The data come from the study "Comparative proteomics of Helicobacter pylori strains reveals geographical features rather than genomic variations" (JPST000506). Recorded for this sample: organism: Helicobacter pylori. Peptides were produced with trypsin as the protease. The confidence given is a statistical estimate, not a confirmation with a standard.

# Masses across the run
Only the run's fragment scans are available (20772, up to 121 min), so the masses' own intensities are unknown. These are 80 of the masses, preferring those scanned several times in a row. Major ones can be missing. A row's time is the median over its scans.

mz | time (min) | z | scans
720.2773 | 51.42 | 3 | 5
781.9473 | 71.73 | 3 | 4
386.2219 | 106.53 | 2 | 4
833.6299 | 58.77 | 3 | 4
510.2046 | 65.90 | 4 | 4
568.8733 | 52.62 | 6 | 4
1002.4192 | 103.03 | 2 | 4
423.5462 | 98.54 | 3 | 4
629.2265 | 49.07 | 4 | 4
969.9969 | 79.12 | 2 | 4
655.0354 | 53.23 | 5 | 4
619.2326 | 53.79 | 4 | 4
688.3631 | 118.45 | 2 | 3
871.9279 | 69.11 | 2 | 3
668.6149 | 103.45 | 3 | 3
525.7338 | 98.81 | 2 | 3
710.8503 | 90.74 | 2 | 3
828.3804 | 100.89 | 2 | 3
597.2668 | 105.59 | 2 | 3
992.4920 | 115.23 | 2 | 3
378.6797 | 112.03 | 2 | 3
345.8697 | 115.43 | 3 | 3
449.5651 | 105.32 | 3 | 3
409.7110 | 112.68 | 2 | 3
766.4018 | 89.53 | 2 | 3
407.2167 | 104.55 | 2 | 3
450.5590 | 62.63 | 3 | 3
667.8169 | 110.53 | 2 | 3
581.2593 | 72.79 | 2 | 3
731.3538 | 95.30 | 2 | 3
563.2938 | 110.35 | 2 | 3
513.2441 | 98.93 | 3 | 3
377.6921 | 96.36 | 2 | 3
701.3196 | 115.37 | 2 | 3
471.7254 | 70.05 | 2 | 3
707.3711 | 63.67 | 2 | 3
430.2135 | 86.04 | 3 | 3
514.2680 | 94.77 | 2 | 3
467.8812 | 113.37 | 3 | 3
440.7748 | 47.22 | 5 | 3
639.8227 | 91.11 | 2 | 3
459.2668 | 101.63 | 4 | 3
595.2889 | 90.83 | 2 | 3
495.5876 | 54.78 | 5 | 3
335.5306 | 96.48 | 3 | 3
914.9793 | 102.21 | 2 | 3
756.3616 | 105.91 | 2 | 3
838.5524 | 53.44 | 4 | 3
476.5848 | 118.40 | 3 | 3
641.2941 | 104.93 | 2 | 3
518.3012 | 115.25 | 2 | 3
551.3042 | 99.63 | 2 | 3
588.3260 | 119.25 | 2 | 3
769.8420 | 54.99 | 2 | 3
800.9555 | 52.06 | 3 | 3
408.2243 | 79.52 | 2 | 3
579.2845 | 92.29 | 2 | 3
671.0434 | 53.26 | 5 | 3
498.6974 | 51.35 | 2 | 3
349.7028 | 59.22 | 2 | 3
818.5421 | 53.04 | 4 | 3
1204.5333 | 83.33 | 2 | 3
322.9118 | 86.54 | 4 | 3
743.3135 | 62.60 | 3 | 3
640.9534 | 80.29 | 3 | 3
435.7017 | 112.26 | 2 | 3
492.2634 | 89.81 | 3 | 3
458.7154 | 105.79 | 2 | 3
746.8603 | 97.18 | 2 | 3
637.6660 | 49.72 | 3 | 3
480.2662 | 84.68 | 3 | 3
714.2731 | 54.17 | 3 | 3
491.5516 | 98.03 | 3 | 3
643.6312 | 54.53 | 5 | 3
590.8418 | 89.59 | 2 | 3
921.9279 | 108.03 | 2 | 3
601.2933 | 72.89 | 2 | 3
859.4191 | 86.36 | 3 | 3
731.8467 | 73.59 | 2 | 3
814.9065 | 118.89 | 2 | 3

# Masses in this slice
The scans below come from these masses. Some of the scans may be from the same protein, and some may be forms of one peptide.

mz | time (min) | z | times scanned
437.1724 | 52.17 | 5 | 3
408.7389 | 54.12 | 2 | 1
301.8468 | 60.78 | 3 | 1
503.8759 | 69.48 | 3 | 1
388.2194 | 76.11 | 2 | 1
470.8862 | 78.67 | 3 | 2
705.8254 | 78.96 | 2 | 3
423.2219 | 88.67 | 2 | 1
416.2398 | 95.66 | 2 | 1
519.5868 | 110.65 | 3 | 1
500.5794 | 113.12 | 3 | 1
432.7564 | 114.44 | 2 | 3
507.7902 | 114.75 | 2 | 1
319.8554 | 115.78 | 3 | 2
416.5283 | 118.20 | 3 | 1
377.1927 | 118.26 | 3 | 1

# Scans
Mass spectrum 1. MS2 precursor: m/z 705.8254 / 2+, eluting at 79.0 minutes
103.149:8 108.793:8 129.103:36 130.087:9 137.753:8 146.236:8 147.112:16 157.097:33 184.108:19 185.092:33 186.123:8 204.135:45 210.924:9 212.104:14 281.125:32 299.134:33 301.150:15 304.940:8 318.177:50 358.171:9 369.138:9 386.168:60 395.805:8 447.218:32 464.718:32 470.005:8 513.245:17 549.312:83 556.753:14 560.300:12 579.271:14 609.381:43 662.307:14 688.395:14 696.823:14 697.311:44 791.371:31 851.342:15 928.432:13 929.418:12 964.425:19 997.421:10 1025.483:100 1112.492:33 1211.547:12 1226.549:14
Annotated peaks: y1-H2O at 129.103, y1-NH3 at 130.087, y1 at 147.112, a2 at 157.097, int(PN-CO) at 184.108, b2 at 185.092, y2-H2O at 186.123, y2 at 204.135, int(PN) at 212.104, b3-H2O at 281.125, b3 at 299.134, y3-NH3 at 301.150, y3 at 318.177, a4 at 358.171, b4-NH3 at 369.138, b4 at 386.168, y4 at 447.218, y8^2+ at 464.718, y9^2+ at 513.245, y10^2+ at 556.753, y5 at 560.300, int(PHC[Carbamidomethyl]AI) at 579.271, y12^2+ at 662.307, precursor-H2O^2+ at 696.823, precursor-NH3^2+ at 697.311, y7 at 791.371, b8 at 851.342, y8 at 928.432, b9 at 964.425, y9 at 1025.483, y11 at 1226.549
Call: SPNSPHC[Carbamidomethyl]AIENGK, 0.99

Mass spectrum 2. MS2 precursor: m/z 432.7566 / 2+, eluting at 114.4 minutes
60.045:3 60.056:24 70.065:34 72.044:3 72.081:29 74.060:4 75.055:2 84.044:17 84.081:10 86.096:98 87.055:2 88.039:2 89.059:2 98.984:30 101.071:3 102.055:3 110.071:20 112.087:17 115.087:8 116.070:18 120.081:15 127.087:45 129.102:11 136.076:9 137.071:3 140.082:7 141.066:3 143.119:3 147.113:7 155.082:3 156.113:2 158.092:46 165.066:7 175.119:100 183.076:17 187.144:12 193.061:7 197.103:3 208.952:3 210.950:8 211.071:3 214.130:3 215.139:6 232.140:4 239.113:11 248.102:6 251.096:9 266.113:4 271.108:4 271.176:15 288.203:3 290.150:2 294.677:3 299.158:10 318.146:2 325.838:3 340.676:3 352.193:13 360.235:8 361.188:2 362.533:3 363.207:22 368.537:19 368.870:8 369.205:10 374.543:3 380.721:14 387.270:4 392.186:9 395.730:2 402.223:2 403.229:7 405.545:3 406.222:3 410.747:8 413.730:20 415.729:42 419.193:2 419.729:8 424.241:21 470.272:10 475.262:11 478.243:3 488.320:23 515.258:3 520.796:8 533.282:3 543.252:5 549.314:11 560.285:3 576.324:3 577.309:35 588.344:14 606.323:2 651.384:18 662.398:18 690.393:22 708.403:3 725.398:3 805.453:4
Annotated peaks: -
Call: no reliable match

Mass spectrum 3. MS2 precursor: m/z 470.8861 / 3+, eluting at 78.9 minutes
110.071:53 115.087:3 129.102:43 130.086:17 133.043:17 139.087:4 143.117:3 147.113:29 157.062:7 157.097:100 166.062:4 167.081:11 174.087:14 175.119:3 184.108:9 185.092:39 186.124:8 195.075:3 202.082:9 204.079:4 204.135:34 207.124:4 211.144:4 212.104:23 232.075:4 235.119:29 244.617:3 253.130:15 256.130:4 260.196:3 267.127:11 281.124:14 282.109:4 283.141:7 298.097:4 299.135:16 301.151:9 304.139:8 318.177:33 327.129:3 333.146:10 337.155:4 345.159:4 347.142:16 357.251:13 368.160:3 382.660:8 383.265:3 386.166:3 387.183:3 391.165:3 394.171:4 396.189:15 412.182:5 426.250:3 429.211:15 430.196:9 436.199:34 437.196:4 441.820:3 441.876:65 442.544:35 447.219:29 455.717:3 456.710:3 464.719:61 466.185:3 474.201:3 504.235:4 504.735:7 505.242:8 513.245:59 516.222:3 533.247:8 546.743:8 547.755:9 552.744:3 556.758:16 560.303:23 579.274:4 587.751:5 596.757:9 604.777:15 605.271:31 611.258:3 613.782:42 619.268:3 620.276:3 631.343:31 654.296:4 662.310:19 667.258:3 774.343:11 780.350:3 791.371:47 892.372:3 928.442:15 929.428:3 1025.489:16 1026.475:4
Same neutral mass as scan 1, at another charge and at about the same time. Recurring here: that scan's y4, y5, y7, y8^2+, y9, y9^2+, y10^2+ and y12^2+.
Annotated peaks: H immonium at 110.071, y1-H2O at 129.102, y1-NH3 at 130.086, C(cam) immonium at 133.043, y1 at 147.113, a2 at 157.097, b2-H2O at 167.081, int(NS-CO) at 174.087, int(PN-CO) at 184.108, b2 at 185.092, y2-H2O at 186.124, int(NS) at 202.082, int(C[Carbamidomethyl]A-CO) at 204.079, y2 at 204.135, int(PH-CO) at 207.124, int(PN) at 212.104, int(C[Carbamidomethyl]A) at 232.075, int(PH) at 235.119, b3-H2O at 281.124, b3-NH3 at 282.109, int(HC[Carbamidomethyl]) at 298.097, b3 at 299.135, y3-NH3 at 301.151, y3 at 318.177, int(C[Carbamidomethyl]AI) at 345.159, b4-H2O at 368.160, b4 at 386.166, y7-H2O^2+ at 387.183, y7^2+ at 396.189, y4-H2O at 429.211, y4-NH3 at 430.196, y12^3+ at 441.876, y4 at 447.219, y8-H2O^2+ at 455.717, y8^2+ at 464.719, int(PHC[Carbamidomethyl]A) at 466.185, b9-NH3^2+ at 474.201, y9-H2O^2+ at 504.235, y9-NH3^2+ at 504.735, y9-NH3^2+ isotope at 505.242, y9^2+ at 513.245, int(PNSPH) at 533.247, y10-H2O^2+ at 547.755, y10^2+ at 556.758, y5 at 560.303, int(PHC[Carbamidomethyl]AI) at 579.274, y11-H2O^2+ at 604.777, y11-NH3^2+ at 605.271, y11^2+ at 613.782, b6 at 620.276, y6 at 631.343, y12^2+ at 662.310, y7-NH3 at 774.343, y7 at 791.371, y9 at 1025.489
Call: SPNSPHC[Carbamidomethyl]AIENGK, 0.99

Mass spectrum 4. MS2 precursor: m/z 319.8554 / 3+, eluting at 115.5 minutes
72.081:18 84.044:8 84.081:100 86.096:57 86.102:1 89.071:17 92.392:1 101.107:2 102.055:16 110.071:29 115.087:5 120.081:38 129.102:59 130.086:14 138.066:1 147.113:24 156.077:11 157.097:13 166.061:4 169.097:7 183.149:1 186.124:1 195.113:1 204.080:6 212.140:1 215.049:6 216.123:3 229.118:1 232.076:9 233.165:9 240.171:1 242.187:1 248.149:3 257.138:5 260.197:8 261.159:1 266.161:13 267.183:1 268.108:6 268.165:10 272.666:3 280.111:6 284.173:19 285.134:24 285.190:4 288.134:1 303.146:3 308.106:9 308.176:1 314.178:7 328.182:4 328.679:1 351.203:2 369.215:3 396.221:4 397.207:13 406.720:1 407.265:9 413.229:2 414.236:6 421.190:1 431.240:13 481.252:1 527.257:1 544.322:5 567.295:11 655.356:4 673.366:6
Annotated peaks: V immonium at 72.081, E-H2O immonium at 84.044, K-NH3 immonium at 84.081, L/I immonium at 86.096, a1 at 101.107, E immonium at 102.055, H immonium at 110.071, F immonium at 120.081, y1-H2O at 129.102, y1-NH3 at 130.086, y1 at 147.113, int(GV) at 157.097, b2-NH3 at 169.097, b2 at 186.124, y3^2+ at 216.123, int(VE) at 229.118, int(LF-CO) at 233.165, int(FH-CO) at 257.138, int(LF) at 261.159, y2-H2O at 266.161, b3-H2O at 267.183, b3-NH3 at 268.165, y4^2+ at 272.666, y2 at 284.173, int(FH) at 285.134, b3 at 285.190, precursor-NH3^3+ at 314.178, y5-H2O^2+ at 328.182, b4-H2O at 396.221, b4-NH3 at 397.207, y7-NH3^2+ at 406.720, y3-H2O at 413.229, b4 at 414.236, y3 at 431.240, int(ELFH) at 527.257, y4 at 544.322, y5-H2O at 655.356, y5 at 673.366
Call: KGVELFHK, 0.99

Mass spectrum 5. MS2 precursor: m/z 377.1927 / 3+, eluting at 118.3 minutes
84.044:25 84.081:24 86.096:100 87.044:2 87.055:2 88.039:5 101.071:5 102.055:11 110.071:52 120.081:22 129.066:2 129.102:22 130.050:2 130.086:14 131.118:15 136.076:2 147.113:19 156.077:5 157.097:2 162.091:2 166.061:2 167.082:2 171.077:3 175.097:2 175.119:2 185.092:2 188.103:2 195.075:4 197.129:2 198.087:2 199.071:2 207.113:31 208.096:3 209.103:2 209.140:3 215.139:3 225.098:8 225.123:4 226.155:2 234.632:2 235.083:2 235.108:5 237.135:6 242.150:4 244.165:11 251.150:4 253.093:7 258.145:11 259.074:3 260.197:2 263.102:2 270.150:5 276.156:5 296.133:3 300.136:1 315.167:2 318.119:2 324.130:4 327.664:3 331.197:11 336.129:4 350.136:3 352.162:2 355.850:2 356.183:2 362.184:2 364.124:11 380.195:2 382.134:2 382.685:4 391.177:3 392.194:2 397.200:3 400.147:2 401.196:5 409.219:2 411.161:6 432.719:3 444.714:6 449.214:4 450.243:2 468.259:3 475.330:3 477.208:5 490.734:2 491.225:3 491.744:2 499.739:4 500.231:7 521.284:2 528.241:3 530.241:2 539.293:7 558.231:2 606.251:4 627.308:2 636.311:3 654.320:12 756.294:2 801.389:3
Annotated peaks: Q-NH3 immonium at 84.044, K-NH3 immonium at 84.081, L/I immonium at 86.096, D immonium at 88.039, Q immonium at 101.071, H immonium at 110.071, F immonium at 120.081, y1-H2O at 129.102, y1-NH3 at 130.086, y1 at 147.113, y3-H2O^2+ at 157.097, int(SP-H2O) at 167.082, int(SP) at 185.092, int(SF-CO) at 207.113, int(AH) at 209.103, int(HS) at 225.098, b2-NH3 at 225.123, y2-H2O at 226.155, y4^2+ at 234.632, int(SF) at 235.108, b2 at 242.150, y2 at 244.165, int(FD) at 263.102, y5^2+ at 270.150, int(AHS) at 296.133, int(DAH) at 324.130, y6^2+ at 327.664, y3 at 331.197, int(SFD) at 350.136, y7-H2O^2+ at 392.194, y7^2+ at 401.196, int(DAHS) at 411.161, y8^2+ at 444.714, y4-H2O at 450.243, y4 at 468.259, y9-H2O^2+ at 499.739, y9-NH3^2+ at 500.231, y5-H2O at 521.284, y5 at 539.293, y6-H2O at 636.311, y6 at 654.320, y7 at 801.389
Call: LQSFDAHSPK, 0.99

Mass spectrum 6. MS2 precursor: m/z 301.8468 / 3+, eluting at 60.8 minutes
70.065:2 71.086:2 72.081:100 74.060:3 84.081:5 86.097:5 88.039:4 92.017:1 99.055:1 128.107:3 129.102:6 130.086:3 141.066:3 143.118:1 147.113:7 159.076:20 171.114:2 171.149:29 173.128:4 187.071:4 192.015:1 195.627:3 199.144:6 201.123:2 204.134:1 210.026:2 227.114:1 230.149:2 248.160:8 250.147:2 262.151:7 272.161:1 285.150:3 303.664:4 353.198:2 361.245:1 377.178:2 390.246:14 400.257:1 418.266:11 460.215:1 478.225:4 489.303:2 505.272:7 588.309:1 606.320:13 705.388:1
Annotated peaks: V immonium at 72.081, y1^2+ at 74.060, K-NH3 immonium at 84.081, D immonium at 88.039, y1-H2O at 129.102, y1-NH3 at 130.086, y1 at 147.113, a2 at 171.149, int(VT-CO) at 173.128, y3^2+ at 195.627, b2 at 199.144, int(VT) at 201.123, y5^2+ at 303.664, y6^2+ at 353.198, y3 at 390.246, int(TDSR) at 460.215, y4 at 505.272, y5-H2O at 588.309, y5 at 606.320, y6 at 705.388
Call: VVVTDSRK, 0.99

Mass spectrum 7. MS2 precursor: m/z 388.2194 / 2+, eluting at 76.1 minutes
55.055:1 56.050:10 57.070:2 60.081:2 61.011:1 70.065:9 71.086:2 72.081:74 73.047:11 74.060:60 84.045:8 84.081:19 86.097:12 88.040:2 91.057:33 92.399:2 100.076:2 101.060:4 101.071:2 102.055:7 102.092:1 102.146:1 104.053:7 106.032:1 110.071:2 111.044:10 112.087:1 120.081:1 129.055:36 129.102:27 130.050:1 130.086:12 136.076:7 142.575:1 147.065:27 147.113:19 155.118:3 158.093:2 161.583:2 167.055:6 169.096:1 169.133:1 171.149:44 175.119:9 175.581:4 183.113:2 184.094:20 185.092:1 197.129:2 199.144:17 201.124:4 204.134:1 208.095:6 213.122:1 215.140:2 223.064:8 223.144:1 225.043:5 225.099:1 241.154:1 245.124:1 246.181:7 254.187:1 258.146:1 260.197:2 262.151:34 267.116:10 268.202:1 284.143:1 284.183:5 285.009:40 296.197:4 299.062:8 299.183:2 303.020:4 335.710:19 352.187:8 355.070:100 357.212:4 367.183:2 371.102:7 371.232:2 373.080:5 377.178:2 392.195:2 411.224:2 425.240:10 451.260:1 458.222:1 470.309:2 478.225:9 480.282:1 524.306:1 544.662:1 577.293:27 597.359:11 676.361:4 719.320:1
Against scan 6, the neutral mass is about 128.09 Da lighter. The peaks in common include scan 6's b2. Shifted by that mass: that scan's y3 to 262.151 (y2 here), y4 to 377.178 (y3 here), y5 to 478.225 (y4 here), y6 to 577.293 (y5 here).
Annotated peaks: V immonium at 72.081, T immonium at 74.060, D immonium at 88.040, R-NH3 immonium at 112.087, y1-NH3 at 158.093, a2 at 171.149, y1 at 175.119, b2 at 199.144, y2-NH3 at 245.124, y2 at 262.151, y3 at 377.178, y4 at 478.225, y5 at 577.293, y6 at 676.361
Call: VVVTDSR, 0.99

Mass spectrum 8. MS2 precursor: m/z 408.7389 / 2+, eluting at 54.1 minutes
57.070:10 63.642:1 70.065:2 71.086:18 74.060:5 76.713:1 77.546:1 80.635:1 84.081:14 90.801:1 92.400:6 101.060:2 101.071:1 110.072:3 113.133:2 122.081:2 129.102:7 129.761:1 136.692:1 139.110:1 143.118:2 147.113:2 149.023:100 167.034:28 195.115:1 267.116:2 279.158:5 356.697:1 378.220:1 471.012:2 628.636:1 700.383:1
Annotated peaks: -
Call: no confident match

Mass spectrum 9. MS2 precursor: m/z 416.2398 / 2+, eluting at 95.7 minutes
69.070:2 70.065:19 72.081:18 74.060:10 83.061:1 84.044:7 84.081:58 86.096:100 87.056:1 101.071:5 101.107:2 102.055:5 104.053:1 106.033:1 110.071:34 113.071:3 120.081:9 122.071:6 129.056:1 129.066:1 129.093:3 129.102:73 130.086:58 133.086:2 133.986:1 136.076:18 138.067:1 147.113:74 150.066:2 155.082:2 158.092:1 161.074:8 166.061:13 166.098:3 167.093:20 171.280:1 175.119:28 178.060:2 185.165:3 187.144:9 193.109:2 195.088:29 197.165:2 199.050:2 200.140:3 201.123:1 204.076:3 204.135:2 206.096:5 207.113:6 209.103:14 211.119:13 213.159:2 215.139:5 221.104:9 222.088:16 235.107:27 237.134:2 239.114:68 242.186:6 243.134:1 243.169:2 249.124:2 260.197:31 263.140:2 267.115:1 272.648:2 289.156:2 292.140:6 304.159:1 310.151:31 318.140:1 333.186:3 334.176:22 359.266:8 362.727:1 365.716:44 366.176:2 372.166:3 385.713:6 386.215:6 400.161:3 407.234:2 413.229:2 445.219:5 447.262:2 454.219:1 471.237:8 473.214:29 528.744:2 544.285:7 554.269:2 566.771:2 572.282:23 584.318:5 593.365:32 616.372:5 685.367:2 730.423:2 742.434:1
Annotated peaks: -
Call: unassigned

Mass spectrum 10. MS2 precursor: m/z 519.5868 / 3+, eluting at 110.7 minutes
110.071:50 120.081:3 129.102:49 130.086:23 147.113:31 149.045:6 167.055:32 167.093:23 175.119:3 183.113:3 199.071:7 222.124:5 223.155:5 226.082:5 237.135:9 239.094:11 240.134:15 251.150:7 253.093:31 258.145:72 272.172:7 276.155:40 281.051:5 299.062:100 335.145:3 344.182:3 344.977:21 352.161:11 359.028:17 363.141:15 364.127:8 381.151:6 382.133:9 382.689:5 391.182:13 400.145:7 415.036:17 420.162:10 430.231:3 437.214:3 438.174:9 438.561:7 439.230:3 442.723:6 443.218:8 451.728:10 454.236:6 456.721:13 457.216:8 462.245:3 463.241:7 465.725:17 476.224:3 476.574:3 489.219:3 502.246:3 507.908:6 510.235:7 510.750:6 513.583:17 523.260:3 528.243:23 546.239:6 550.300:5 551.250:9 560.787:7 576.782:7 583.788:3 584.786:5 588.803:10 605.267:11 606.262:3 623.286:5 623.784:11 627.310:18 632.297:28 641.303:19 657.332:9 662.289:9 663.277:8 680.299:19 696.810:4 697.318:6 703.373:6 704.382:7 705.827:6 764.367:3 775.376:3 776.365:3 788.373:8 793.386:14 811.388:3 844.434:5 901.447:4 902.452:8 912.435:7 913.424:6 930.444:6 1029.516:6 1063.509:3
Annotated peaks: H immonium at 110.071, y1-H2O at 129.102, y1-NH3 at 130.086, y1 at 147.113, int(HL-CO) at 223.155, b2-H2O at 226.082, int(HV) at 237.135, int(HL) at 251.150, int(HD) at 253.093, y2-H2O at 258.145, y2 at 276.155, int(VHD) at 352.161, b3-H2O at 363.141, b3-NH3 at 364.127, b3 at 381.151, int(HDE) at 382.133, y6^2+ at 382.689, y3 at 391.182, int(HLE[Carbamidomethyl]) at 437.214, y10^3+ at 438.561, y7^2+ at 439.230, b7-H2O^2+ at 456.721, b7-NH3^2+ at 457.216, b7^2+ at 465.725, b4-H2O at 476.224, y11^3+ at 476.574, int(HVHD) at 489.219, y4-H2O at 510.235, precursor-H2O^3+ at 513.583, y8-H2O^2+ at 523.260, y4 at 528.243, int(HLE[Carbamidomethyl]I) at 550.300, b9^2+ at 583.788, y9^2+ at 588.803, y5 at 627.310, b10-H2O^2+ at 632.297, b10^2+ at 641.303, y10^2+ at 657.332, b5-H2O at 662.289, b5-NH3 at 663.277, b5 at 680.299, b11^2+ at 705.827, y6 at 764.367, b6-H2O at 775.376, b6-NH3 at 776.365, b6 at 793.386, a7 at 902.452, b7-H2O at 912.435, b7-NH3 at 913.424, b7 at 930.444, b8 at 1029.516, y8 at 1063.509
Call: ENHLE[Carbamidomethyl]IHVHDEK, 0.75; other, 0.25

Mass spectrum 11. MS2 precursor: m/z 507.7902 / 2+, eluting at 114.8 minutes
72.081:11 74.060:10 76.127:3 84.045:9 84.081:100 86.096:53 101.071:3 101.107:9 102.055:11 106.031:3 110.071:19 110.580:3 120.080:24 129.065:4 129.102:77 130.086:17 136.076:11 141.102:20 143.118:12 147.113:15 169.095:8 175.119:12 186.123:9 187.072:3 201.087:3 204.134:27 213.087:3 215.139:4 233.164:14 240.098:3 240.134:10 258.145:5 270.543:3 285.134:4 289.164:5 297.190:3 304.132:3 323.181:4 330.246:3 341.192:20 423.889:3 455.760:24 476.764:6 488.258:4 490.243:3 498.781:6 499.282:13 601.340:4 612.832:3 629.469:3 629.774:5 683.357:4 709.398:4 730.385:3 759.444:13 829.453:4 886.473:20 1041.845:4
Against scan 4, this peptide measures about 57.02 Da heavier. Shared peaks include scan 4's b2 and y1. Moved by the same mass: scan 4's y2 to 341.192, y3 to 488.258, y4 to 601.340, y5 to 730.385.
Annotated peaks: V immonium at 72.081, E-H2O immonium at 84.045, K-NH3 immonium at 84.081, L/I immonium at 86.096, a1 at 101.107, E immonium at 102.055, H immonium at 110.071, F immonium at 120.080, y1-H2O at 129.102, y1-NH3 at 130.086, y1 at 147.113, b2-NH3 at 169.095, b2 at 186.123, y2-H2O at 323.181, y2 at 341.192, y3 at 488.258, precursor-H2O^2+ at 498.781, y4 at 601.340, y5 at 730.385, y6 at 829.453, y7 at 886.473
Call: KGVELFH[Carbamidomethyl]K, 0.75; other, 0.25

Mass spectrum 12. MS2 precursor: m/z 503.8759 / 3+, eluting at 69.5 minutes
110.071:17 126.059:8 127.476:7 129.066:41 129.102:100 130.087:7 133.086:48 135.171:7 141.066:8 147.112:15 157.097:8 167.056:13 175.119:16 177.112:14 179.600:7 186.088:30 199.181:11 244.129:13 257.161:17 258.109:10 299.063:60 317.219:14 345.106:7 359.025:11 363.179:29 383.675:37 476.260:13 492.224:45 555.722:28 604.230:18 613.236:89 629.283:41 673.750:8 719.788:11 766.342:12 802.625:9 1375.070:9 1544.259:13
Annotated peaks: H immonium at 110.071, b2 at 129.066, int(GV-CO) at 129.102, int(GV) at 157.097, y1 at 175.119, b3 at 186.088, int(DND) at 345.106, y3 at 363.179, y6^2+ at 383.675, y4 at 492.224, y9^2+ at 555.722, y10-H2O^2+ at 604.230, y10^2+ at 613.236, y5 at 629.283, y13^2+ at 719.788, y6 at 766.342
Call: AGGVDNDDHHEGMR, 0.99

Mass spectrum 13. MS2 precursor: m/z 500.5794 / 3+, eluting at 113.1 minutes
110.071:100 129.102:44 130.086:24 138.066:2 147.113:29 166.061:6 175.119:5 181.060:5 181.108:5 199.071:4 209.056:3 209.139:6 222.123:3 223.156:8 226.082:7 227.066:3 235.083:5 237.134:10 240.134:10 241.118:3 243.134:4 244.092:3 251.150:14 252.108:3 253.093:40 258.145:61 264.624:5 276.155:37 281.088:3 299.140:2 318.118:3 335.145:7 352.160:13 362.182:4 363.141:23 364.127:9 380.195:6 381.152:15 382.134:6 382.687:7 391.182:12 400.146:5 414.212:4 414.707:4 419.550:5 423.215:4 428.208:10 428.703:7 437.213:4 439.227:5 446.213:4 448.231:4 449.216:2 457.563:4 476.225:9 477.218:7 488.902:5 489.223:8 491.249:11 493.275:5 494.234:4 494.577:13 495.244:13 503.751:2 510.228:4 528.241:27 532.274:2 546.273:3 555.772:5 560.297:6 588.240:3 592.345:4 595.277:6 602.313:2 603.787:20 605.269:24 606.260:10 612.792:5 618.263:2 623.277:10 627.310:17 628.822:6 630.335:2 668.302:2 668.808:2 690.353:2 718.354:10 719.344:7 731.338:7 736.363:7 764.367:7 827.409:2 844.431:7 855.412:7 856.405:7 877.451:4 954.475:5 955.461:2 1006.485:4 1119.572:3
Annotated peaks: H immonium at 110.071, y1-H2O at 129.102, y1-NH3 at 130.086, y1 at 147.113, int(HV-CO) at 209.139, int(HL-CO) at 223.156, b2-H2O at 226.082, b2-NH3 at 227.066, int(HV) at 237.134, int(LE) at 243.134, b2 at 244.092, int(HL) at 251.150, int(NH) at 252.108, int(HD) at 253.093, y2-H2O at 258.145, y4^2+ at 264.624, y2 at 276.155, int(VHD) at 352.160, int(HLE-H2O) at 362.182, b3-H2O at 363.141, b3-NH3 at 364.127, int(HLE) at 380.195, b3 at 381.152, int(HDE) at 382.134, y6^2+ at 382.687, y3 at 391.182, y10^3+ at 419.550, b7-H2O^2+ at 428.208, b7-NH3^2+ at 428.703, b7^2+ at 437.213, y7^2+ at 439.227, y11^3+ at 457.563, b4-H2O at 476.225, int(HVHD) at 489.223, int(HLEI) at 493.275, b4 at 494.234, precursor-H2O^3+ at 494.577, y8^2+ at 503.751, y4-H2O at 510.228, y4 at 528.241, b9-H2O^2+ at 546.273, y9^2+ at 560.297, b10-H2O^2+ at 603.787, b5-H2O at 605.269, b10^2+ at 612.792, b5 at 623.277, y5 at 627.310, y10^2+ at 628.822, b11-H2O^2+ at 668.302, b11-H2O^2+ isotope at 668.808, b6-H2O at 718.354, b6 at 736.363, y6 at 764.367, b7-H2O at 855.412, y7 at 877.451, b8-H2O at 954.475, b8-NH3 at 955.461, y8 at 1006.485, y9 at 1119.572
Call: ENHLEIHVHDEK, 0.99

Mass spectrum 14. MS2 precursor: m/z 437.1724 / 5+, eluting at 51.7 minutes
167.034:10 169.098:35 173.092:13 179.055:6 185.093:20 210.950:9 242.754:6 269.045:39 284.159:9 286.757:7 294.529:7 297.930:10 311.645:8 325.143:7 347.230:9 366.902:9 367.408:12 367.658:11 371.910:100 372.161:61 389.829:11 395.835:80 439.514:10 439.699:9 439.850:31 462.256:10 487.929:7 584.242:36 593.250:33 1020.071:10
Annotated peaks: -
Call: no peptide assigned

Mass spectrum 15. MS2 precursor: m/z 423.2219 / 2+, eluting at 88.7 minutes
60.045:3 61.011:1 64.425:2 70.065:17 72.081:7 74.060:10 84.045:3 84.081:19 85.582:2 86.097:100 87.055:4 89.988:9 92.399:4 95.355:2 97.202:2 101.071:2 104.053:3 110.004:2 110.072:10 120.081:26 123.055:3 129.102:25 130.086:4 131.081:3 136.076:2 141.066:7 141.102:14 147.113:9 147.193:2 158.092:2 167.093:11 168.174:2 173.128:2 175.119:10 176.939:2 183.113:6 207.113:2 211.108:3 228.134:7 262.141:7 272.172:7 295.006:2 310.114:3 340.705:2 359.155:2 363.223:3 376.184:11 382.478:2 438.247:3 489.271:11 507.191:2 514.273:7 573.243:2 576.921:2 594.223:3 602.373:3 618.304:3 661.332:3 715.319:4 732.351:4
Annotated peaks: E-H2O immonium at 84.045, K-NH3 immonium at 84.081, L/I immonium at 86.097, N immonium at 87.055, y1-H2O at 129.102, y1-NH3 at 130.086, y1 at 147.113, b2-NH3 at 211.108, b2 at 228.134, y2 at 262.141, y3-NH3 at 359.155, y3 at 376.184, y4 at 489.271, y5 at 618.304, y6-NH3 at 715.319, y6 at 732.351
Call: LNELNDK, 0.99

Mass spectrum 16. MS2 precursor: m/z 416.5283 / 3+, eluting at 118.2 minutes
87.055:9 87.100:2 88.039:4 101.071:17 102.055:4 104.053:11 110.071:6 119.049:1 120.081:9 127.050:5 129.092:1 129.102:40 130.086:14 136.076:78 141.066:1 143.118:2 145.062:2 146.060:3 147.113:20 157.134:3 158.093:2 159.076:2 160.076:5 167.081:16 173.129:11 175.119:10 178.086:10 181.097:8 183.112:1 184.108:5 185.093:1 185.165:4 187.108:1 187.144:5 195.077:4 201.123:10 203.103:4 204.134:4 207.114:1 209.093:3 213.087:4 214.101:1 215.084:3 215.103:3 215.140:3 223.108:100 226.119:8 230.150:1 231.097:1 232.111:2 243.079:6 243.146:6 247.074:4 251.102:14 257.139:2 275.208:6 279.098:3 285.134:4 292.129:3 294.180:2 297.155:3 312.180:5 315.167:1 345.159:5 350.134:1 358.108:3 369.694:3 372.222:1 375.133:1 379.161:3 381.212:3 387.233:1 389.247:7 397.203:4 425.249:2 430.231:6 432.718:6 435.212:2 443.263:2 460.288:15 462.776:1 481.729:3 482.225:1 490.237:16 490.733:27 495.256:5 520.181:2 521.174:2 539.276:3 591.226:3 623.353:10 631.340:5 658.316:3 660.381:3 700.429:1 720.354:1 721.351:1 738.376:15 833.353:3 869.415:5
Annotated peaks: N immonium at 87.055, D immonium at 88.039, Q immonium at 101.071, M immonium at 104.053, y1-H2O at 129.102, y1-NH3 at 130.086, Y immonium at 136.076, y1 at 147.113, a2 at 223.108, int(NK) at 243.146, int(MD) at 247.074, b2 at 251.102, y2 at 275.208, int(DY) at 279.098, int(YQ) at 292.129, y5^2+ at 312.180, int(DYA) at 350.134, y6^2+ at 369.694, y3-NH3 at 372.222, int(QMD) at 375.133, b3 at 379.161, y3 at 389.247, y7^2+ at 435.212, y4-NH3 at 443.263, y4 at 460.288, y8-H2O^2+ at 490.237, y8-NH3^2+ at 490.733, y5 at 623.353, y6-NH3 at 721.351, y6 at 738.376, y7 at 869.415
Call: SYQMDYANKK, 0.99

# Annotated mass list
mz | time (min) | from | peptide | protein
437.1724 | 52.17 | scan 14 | unassigned | -
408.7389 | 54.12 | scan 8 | unassigned | -
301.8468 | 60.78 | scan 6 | VVVTDSRK | rpsP
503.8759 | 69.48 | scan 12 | AGGVDNDDHHEGMR | a variant or close relative of Penta-phosphate guanosine-3'-pyrophosphohydrolase (A0A1Q9J9R2)
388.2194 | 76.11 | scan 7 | VVVTDSR | rpsP
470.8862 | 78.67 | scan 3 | SPNSPHC[Carbamidomethyl]AIENGK | guaA
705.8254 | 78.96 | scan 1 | SPNSPHC[Carbamidomethyl]AIENGK | guaA
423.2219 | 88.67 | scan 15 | LNELNDK | dnaA
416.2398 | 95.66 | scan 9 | unassigned | -
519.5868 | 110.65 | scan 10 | ENHLE[Carbamidomethyl]IHVHDEK (uncertain) | pepA, if the peptide is right
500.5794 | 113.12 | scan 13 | ENHLEIHVHDEK | pepA
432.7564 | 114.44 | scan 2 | unassigned | -
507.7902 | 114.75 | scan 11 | KGVELFH[Carbamidomethyl]K (uncertain) | ABC transporter substrate-binding protein (A0A438ZK86), if the peptide is right
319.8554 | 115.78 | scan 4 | KGVELFHK | ABC transporter substrate-binding protein (A0A438ZK86)
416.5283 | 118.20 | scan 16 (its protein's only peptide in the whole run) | SYQMDYANKK | Delta-aminolevulinic acid dehydratase (A0A496JFW3) (rests on one peptide)
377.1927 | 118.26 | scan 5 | LQSFDAHSPK | Pyridoxal phosphate-dependent aminotransferase family protein (A0AAE7P887)

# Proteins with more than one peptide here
- Scans 6 and 7: 2 peptides of Small ribosomal subunit protein bS16 (rpsP, P56023). These scans cover residues 19-26 of its 76 residues.